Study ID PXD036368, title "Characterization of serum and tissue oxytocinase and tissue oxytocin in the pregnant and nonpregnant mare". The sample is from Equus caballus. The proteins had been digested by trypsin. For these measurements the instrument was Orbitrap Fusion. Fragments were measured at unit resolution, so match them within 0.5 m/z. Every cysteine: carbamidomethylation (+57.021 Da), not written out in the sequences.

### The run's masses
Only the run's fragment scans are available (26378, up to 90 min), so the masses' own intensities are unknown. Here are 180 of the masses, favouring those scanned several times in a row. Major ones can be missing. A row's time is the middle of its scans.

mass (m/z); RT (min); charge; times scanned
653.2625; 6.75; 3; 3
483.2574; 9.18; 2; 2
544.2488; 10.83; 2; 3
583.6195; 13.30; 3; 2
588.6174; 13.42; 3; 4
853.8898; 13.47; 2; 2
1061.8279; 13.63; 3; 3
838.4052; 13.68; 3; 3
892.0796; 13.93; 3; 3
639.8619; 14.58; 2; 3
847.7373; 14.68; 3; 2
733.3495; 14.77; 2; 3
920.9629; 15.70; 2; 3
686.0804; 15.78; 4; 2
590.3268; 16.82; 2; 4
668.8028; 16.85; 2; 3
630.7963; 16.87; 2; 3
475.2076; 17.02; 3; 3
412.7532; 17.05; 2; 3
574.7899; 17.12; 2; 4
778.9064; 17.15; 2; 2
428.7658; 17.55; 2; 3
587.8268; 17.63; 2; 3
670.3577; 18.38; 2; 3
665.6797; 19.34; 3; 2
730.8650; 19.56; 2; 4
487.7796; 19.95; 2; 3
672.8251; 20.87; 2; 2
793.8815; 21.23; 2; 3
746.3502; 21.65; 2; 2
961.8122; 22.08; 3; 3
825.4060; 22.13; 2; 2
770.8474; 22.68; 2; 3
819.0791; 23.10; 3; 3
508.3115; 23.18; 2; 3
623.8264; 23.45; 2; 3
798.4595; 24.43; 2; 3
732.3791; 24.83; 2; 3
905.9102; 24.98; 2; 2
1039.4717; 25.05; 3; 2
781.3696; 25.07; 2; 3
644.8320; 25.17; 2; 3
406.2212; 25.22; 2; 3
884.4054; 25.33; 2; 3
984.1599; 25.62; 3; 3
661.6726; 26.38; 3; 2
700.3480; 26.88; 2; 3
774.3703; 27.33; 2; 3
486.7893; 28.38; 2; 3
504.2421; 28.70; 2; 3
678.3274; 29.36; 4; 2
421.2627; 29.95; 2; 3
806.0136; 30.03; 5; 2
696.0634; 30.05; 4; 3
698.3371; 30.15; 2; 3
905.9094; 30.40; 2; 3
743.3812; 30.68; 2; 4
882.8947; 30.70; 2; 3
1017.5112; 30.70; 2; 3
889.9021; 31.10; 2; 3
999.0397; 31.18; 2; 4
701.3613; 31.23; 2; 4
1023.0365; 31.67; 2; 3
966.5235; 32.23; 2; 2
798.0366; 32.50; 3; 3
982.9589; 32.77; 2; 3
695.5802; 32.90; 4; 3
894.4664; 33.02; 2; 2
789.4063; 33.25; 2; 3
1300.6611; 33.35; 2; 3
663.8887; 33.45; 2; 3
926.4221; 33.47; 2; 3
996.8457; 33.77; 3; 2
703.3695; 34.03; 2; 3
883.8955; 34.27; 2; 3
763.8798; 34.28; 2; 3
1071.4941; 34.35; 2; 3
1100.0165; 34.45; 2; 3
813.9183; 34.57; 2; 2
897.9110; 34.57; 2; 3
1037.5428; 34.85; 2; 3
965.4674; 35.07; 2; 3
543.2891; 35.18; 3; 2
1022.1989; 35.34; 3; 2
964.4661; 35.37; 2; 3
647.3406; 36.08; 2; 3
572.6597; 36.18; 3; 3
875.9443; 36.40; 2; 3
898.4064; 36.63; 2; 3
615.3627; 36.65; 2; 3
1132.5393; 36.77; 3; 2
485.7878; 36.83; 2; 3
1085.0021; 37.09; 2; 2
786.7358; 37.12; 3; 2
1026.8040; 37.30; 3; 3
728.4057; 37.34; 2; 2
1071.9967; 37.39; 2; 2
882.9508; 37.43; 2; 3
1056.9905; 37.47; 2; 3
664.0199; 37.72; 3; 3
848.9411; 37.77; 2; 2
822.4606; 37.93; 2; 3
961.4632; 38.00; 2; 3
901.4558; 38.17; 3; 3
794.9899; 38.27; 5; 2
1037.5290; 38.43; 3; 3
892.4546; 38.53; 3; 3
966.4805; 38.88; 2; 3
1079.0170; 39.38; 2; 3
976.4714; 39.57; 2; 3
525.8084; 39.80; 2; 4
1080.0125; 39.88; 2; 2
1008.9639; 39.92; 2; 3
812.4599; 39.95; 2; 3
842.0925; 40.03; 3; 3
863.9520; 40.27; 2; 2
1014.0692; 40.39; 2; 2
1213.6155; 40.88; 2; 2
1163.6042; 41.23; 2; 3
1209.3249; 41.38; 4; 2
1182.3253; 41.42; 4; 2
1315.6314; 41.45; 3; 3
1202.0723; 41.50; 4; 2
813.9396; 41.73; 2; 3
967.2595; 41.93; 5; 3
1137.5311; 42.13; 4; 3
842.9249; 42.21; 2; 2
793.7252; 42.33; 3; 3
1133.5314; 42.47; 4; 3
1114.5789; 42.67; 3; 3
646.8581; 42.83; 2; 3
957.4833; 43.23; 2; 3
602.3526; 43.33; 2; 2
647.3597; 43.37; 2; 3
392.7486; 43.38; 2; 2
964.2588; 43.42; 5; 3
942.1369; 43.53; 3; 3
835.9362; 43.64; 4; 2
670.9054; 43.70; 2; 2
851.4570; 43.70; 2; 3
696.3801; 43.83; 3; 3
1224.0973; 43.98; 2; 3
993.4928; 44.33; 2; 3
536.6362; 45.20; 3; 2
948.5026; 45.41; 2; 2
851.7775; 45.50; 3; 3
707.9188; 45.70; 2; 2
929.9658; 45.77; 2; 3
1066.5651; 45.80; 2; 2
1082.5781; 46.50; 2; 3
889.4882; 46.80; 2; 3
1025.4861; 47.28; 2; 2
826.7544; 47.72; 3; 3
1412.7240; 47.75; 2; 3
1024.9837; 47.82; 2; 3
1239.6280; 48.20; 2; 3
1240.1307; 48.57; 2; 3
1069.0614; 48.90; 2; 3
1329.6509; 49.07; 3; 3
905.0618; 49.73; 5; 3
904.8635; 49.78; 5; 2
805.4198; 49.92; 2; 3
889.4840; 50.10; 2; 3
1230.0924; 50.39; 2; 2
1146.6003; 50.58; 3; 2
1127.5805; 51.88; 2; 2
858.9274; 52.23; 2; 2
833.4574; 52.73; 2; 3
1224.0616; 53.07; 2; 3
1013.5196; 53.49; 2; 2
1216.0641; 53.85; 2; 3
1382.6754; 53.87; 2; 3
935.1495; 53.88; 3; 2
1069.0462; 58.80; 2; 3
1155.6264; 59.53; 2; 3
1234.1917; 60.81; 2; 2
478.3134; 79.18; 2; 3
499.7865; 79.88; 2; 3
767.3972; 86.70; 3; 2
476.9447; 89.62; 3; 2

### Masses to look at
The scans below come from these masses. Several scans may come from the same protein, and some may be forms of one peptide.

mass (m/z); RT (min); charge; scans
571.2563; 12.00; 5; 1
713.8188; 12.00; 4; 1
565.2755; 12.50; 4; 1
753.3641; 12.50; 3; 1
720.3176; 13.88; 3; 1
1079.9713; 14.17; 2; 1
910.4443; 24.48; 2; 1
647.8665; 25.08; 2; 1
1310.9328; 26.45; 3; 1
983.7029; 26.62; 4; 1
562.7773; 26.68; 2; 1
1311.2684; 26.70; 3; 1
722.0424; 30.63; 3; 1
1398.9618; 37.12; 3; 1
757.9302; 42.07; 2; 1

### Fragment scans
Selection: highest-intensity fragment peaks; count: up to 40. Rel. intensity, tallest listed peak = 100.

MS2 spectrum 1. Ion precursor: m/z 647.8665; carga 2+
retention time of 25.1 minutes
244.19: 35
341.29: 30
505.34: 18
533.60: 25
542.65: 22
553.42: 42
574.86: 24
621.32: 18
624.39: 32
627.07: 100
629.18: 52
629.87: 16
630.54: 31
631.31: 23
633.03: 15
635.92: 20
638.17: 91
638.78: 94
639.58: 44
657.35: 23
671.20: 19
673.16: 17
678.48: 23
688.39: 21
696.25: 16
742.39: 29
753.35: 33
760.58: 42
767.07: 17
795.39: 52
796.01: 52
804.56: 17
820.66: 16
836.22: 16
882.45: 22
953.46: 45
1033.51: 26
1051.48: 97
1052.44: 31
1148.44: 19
Annotation: y2 at 244.19 | y5 at 553.42 | y6 at 624.39 | y7 at 753.35 | y8 at 882.45 | y9 at 953.46 | b6 at 671.20 | b7 at 742.39 | b10 at 1051.48 | b11 at 1148.44 | b10-H2O at 1033.51 | parent-H2O 2+ at 638.78 | b10 isotope at 1052.44
Sequence: EVIAEEAPIVPK, 99%

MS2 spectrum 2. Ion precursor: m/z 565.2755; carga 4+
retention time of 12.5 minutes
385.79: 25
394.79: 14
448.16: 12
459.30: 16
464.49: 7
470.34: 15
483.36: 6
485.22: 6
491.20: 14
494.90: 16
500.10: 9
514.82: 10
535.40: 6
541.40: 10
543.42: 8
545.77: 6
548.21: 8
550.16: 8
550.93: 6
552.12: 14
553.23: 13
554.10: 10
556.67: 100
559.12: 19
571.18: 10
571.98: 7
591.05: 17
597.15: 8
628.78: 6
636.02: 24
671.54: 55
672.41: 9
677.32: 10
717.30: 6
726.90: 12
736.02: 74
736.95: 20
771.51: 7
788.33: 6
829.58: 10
Annotation: y4 at 470.34 | y10 2+ at 571.18 | y11 2+ at 636.02 | y12 2+ at 671.54 | y12 3+ at 448.16 | y13 2+ at 736.02 | y13 3+ at 491.20 | y14 3+ at 514.82 | y18 3+ at 677.32 | b6 at 717.30 | b7 at 788.33 | b7 2+ at 394.79 | b8 2+ at 459.30 | b9 2+ at 494.90 | b16 3+ at 597.15 | b15-H2O 2+ at 829.58
Sequence: KTEEQTAEAEERGESLPPEK, 90%

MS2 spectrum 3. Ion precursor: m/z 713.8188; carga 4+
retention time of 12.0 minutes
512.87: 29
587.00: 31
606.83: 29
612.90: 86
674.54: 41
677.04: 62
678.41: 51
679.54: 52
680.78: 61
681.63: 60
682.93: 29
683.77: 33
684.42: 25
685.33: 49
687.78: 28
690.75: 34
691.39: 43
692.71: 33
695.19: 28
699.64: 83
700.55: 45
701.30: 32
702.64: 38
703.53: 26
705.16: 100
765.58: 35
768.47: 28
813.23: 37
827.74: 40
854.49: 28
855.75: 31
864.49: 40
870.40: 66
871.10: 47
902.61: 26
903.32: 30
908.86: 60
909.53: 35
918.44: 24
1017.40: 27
Annotation: y14 2+ at 768.47 | y14 3+ at 512.87 | y16 2+ at 854.49 | y18 2+ at 918.44 | y18 3+ at 612.90 | y24 3+ at 765.58 | b11 at 1017.40 | b7-NH3 at 684.42
Sequence: KDEGEAAGGSDGAGDHPEPSRETGEATPK, 99%

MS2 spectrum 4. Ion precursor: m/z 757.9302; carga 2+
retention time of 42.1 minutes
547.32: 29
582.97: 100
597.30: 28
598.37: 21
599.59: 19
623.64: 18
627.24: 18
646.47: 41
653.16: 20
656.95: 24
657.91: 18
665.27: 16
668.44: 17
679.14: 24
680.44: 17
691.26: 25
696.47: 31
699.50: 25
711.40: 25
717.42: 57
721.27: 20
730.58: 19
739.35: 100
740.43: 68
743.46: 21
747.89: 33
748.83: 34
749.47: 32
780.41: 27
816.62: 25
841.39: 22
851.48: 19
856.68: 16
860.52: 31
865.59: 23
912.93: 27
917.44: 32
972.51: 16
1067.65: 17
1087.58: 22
Annotation: y5 at 547.32 | y6 at 646.47 | y7 at 717.42 | y8 at 816.62 | y9 at 917.44 | y11 at 1087.58 | b7 at 699.50 | b11 at 1067.65 | b8-H2O at 780.41 | b9-H2O at 851.48 | parent-H2O 2+ at 748.83
Sequence: SLVQAVTVAVVDGTR, 99%

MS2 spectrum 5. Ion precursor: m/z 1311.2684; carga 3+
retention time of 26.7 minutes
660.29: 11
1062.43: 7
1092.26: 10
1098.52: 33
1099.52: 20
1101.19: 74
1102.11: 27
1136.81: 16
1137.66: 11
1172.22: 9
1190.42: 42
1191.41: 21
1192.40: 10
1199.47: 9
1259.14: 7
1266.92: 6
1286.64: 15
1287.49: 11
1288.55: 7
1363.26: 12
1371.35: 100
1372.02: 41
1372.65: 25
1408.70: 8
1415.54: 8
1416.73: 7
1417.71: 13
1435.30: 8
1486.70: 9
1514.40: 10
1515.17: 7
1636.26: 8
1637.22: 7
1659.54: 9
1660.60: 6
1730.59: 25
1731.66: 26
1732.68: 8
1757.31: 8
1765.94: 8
Annotation: y6 at 660.29 | y10 at 1098.52 | y11 at 1199.47 | y12 at 1286.64 | y13 at 1415.54 | y14 at 1486.70 | y21 2+ at 1101.19 | y22 2+ at 1136.81 | y23 2+ at 1172.22 | y27 2+ at 1371.35 | y28 2+ at 1435.30 | y30 2+ at 1514.40 | b10 at 1062.43 | b11 at 1190.42 | b16 at 1659.54 | b17 at 1730.59 | b32 2+ at 1636.26 | b35 2+ at 1765.94 | y10 isotope at 1099.52 | b11 isotope at 1191.41 | y13 isotope at 1416.73 | b16 isotope at 1660.60 | b17 isotope at 1731.66
Sequence: SSEKDEDLSAQPGDEAAPTGTETQAESTPEVISATPER picked at isotope +1, 90%

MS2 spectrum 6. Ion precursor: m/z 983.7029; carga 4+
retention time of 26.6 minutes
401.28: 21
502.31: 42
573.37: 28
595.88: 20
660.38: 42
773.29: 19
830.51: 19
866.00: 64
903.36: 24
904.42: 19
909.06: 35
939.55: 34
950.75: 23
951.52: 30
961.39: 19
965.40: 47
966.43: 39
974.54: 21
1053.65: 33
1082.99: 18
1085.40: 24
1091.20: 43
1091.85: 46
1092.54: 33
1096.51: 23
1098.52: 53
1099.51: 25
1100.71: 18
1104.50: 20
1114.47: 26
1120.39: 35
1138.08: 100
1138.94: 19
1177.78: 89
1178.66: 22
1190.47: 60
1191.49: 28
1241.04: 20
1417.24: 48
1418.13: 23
Annotation: y3 at 401.28 | y4 at 502.31 | y5 at 573.37 | y6 at 660.38 | y10 at 1098.52 | b11 at 1190.47 | b11 2+ at 595.88 | b16 2+ at 830.51 | b17 2+ at 866.00 | b19 2+ at 965.40 | b28 2+ at 1417.24 | b7-H2O at 773.29 | y10 isotope at 1099.51 | b11 isotope at 1191.49
Sequence: SSEKDEDLSAQPGDEAAPTGTETQAESTPEVISATPER picked at isotope +1, 90%

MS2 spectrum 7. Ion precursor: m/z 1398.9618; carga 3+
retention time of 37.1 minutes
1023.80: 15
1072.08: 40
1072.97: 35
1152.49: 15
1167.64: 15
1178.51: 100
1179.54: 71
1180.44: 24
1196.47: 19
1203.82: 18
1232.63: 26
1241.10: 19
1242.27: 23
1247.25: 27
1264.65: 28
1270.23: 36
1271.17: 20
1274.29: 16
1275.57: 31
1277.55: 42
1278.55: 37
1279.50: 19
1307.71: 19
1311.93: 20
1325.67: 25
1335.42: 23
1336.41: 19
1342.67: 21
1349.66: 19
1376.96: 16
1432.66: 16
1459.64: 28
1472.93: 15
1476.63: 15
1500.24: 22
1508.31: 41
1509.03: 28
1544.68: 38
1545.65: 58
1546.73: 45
Annotation: y10 at 1178.51 | y11 at 1277.55 | y14 at 1544.68 | b24 2+ at 1275.57 | b29 2+ at 1508.31 | y23 2+ or b12 at 1274.29 | y10 isotope at 1179.54 | y11 isotope at 1278.55
Sequence: ADGKQEQATTEDM(ox)GPAEVNEDDSDVPAVVPLSEYDAVER picked at isotope +2, 50%; alternatively ADGKQEQATTEDMGP(ox)AEVNEDDSDVPAVVPLSEYDAVER picked at isotope +2, 10%

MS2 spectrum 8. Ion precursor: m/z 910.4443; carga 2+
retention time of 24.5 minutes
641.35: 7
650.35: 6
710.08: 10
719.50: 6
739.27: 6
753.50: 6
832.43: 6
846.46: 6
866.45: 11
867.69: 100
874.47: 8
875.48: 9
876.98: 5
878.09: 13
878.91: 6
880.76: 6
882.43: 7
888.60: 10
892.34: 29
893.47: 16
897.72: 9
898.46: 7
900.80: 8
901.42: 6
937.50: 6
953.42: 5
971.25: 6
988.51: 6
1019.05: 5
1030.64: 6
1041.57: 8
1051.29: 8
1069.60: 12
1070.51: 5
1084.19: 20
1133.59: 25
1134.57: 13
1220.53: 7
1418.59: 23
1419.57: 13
Annotation: y6 at 650.35 | y8 at 866.45 | y9 at 937.50 | y11 at 1133.59 | y12 at 1220.53 | y14 at 1418.59 | y14 2+ at 710.08 | y15 2+ at 753.50 | b9 at 882.43 | b10 at 953.42 | parent-H2O 2+ at 900.80 | y11 isotope at 1134.57 | y14 isotope at 1419.57
Sequence: SPESPTSPVASETASPFK picked at isotope +1, 90%

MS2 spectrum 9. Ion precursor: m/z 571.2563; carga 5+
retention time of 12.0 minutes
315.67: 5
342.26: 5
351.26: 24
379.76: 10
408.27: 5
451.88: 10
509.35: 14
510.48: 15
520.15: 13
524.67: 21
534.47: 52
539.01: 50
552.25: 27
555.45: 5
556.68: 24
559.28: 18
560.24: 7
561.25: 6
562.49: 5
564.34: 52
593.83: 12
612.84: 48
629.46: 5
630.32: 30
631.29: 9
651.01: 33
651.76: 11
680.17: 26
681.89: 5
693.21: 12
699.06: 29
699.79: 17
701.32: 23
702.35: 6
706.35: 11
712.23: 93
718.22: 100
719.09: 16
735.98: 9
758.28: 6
Annotation: y18 3+ at 612.84 | y20 3+ at 680.17 | y22 3+ at 718.22 | b5 at 559.28 | b6 at 630.32 | b6 2+ at 315.67 | b7 at 701.32 | b7 2+ at 351.26 | b8 at 758.28 | b8 2+ at 379.76 | b9 2+ at 408.27 | b10 2+ at 451.88 | b11 2+ at 509.35 | b5 isotope at 560.24 | b6 isotope at 631.29 | b7 isotope at 702.35
Sequence: KDEGEAAGGSDGAGDHPEPSRETGEATPK, 90%

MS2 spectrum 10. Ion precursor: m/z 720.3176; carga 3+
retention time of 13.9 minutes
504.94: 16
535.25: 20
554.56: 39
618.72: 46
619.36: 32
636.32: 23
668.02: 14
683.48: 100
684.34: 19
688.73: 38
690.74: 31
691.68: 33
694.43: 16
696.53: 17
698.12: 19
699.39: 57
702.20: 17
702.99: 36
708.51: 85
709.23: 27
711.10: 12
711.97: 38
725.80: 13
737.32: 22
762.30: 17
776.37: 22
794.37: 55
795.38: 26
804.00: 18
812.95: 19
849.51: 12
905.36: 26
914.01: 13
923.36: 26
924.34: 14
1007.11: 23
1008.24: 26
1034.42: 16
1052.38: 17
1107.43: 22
Annotation: y5 at 535.25 | y6 at 636.32 | y7 at 737.32 | y8 at 794.37 | y9 at 923.36 | y10 at 1052.38 | b10 2+ at 504.94 | b11 at 1107.43 | b11 2+ at 554.56 | b12 2+ at 618.72 | b13 2+ at 683.48 | b14 2+ at 711.97 | b15 2+ at 762.30 | b16 2+ at 812.95 | b18 2+ at 914.01 | b20 2+ at 1007.11 | y8-H2O at 776.37 | y10-H2O at 1034.42 | b14-H2O 2+ at 702.99 | b16-H2O 2+ at 804.00 | y8 isotope at 795.38 | y9 isotope at 924.34
Sequence: GVADVHQDADVEEGTTSDGEK, 90%

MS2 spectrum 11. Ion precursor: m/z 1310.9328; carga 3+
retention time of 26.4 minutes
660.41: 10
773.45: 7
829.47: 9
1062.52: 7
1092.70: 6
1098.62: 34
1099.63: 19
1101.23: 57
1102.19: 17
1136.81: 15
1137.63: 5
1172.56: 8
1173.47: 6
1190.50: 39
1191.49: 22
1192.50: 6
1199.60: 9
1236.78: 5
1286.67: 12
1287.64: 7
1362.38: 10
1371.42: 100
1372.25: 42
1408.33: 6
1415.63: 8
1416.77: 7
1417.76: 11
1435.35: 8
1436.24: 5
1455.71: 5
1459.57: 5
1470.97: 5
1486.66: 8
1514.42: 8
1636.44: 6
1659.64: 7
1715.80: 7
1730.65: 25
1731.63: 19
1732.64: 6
Annotation: y6 at 660.41 | y7 at 773.45 | y10 at 1098.62 | y11 at 1199.60 | y12 at 1286.67 | y13 at 1415.63 | y14 at 1486.66 | y16 at 1715.80 | y21 2+ at 1101.23 | y22 2+ at 1136.81 | y24 2+ at 1236.78 | y27 2+ at 1371.42 | y28 2+ at 1435.35 | y29 2+ at 1470.97 | y30 2+ at 1514.42 | b10 at 1062.52 | b11 at 1190.50 | b14 at 1459.57 | b16 at 1659.64 | b17 at 1730.65 | b32 2+ at 1636.44 | y27-H2O 2+ at 1362.38 | b28-H2O 2+ at 1408.33 | y10 isotope at 1099.63 | b11 isotope at 1191.49 | y13 isotope at 1416.77 | b17 isotope at 1731.63
Sequence: SSEKDEDLSAQPGDEAAPTGTETQAESTPEVISATPER, 90%

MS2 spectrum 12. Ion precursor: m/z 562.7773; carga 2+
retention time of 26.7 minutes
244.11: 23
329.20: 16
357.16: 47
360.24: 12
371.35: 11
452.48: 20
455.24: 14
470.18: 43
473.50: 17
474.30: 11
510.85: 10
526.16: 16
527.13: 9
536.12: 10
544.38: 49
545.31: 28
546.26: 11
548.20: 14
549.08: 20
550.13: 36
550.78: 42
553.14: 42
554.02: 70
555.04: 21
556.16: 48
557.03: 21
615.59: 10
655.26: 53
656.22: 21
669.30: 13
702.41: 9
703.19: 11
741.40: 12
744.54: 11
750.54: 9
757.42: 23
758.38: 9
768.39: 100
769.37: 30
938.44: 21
Annotation: y5 at 655.26 | y6 at 768.39 | y8 at 938.44 | b3 at 244.11 | b4 at 357.16 | b5 at 470.18 | a4 at 329.20 | parent-H2O 2+ at 554.02 | y5 isotope at 656.22 | y6 isotope at 769.37
Sequence: DAGLLTDYEK, 99%

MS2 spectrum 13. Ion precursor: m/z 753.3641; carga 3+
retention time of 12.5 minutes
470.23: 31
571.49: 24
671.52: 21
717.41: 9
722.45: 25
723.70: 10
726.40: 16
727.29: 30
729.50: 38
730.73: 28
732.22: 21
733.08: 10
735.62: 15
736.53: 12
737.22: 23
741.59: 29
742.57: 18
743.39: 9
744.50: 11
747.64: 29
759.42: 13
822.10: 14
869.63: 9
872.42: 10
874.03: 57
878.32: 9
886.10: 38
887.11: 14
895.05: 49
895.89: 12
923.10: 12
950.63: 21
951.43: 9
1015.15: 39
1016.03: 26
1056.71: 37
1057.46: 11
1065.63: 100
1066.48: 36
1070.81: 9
Same neutral mass as scan 2, at another charge and at about the same time. Recurring here: that scan's b6, y4, y10 2+ and y12 2+.
Annotation: y4 at 470.23 | y10 2+ at 571.49 | y12 2+ at 671.52 | y15 2+ at 822.10 | y16 2+ at 886.10 | y17 2+ at 950.63 | y18 2+ at 1015.15 | y19 2+ at 1065.63 | b6 at 717.41 | b16 2+ at 895.05 | b19 2+ at 1056.71 | parent-H2O 3+ at 747.64
Sequence: KTEEQTAEAEERGESLPPEK, 99%

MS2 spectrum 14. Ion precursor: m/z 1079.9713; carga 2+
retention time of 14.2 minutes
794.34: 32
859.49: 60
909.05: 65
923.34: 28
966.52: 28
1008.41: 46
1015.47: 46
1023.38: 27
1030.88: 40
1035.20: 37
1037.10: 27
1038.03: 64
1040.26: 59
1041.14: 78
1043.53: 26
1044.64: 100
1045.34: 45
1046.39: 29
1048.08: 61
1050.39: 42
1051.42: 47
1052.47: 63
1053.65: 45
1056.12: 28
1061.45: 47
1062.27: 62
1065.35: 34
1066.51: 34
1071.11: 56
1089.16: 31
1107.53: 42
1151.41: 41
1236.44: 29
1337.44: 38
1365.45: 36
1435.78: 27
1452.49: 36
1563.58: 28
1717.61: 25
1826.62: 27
Same neutral mass as scan 10, at another charge and at about the same time. Recurring here: that scan's b11, y8, y9 and y10.
Annotation: y8 at 794.34 | y9 at 923.34 | y10 at 1052.47 | y11 at 1151.41 | y13 at 1337.44 | y14 at 1452.49 | y16 at 1717.61 | y16 2+ at 859.49 | y17 2+ at 909.05 | y18 2+ at 966.52 | y20 2+ at 1051.42 | b10 at 1008.41 | b11 at 1107.53 | b12 at 1236.44 | b13 at 1365.45 | b18 at 1826.62 | y15-NH3 at 1563.58 | parent-H2O 2+ at 1071.11 | y10 isotope at 1053.65
Sequence: GVADVHQDADVEEGTTSDGEK, 99%

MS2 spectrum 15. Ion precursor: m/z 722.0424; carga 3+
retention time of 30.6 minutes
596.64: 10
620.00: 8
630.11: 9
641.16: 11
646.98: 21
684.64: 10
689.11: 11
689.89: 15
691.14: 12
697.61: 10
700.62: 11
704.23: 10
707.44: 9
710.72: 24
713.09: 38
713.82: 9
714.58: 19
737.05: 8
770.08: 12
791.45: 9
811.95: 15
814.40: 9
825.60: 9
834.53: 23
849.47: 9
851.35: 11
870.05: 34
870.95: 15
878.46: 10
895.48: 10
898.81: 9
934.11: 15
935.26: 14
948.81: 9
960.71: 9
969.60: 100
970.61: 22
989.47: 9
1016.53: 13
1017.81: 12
Annotation: y6 at 714.58 | y7 at 851.35 | y14 2+ at 770.08 | y16 2+ at 870.05 | y17 2+ at 934.11 | y15 2+ or y7-NH3 at 834.53 | b9 or y18 2+ at 969.60
Sequence: ILAQAETLESADAHLVPEEK, 90%

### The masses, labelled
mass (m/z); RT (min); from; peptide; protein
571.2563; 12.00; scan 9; KDEGEAAGGSDGAGDHPEPSRETGEATPK; AKAP12
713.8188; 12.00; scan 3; KDEGEAAGGSDGAGDHPEPSRETGEATPK; AKAP12
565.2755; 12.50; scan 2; KTEEQTAEAEERGESLPPEK; AKAP12
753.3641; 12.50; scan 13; KTEEQTAEAEERGESLPPEK; AKAP12
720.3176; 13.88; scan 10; GVADVHQDADVEEGTTSDGEK; AKAP12
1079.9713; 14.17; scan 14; GVADVHQDADVEEGTTSDGEK; AKAP12
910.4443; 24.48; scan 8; SPESPTSPVASETASPFK picked at isotope +1; AKAP12
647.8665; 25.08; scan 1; EVIAEEAPIVPK; AKAP12
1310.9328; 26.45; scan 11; SSEKDEDLSAQPGDEAAPTGTETQAESTPEVISATPER; AKAP12
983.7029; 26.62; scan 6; SSEKDEDLSAQPGDEAAPTGTETQAESTPEVISATPER picked at isotope +1; AKAP12
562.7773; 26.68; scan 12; DAGLLTDYEK; AKAP12
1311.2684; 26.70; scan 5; SSEKDEDLSAQPGDEAAPTGTETQAESTPEVISATPER picked at isotope +1; AKAP12
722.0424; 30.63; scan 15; ILAQAETLESADAHLVPEEK; AKAP12
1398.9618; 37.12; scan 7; ADGKQEQATTEDM(ox)GPAEVNEDDSDVPAVVPLSEYDAVER picked at isotope +2 (uncertain); AKAP12, if the peptide is right
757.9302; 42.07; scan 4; SLVQAVTVAVVDGTR; AKAP12

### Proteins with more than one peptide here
- Scans 1, 2, 3, 4, 5, 6, 8, 9, 10, 11, 12, 13, 14 and 15: 9 peptides of A-kinase anchoring protein 12 (AKAP12, A0A3Q2H659). These scans cover residues 190-218, 270-287, 357-366, 409-428, 560-580, 858-872, 911-922 and 1401-1458 of its 1742 residues. Scan 7 may belong here too.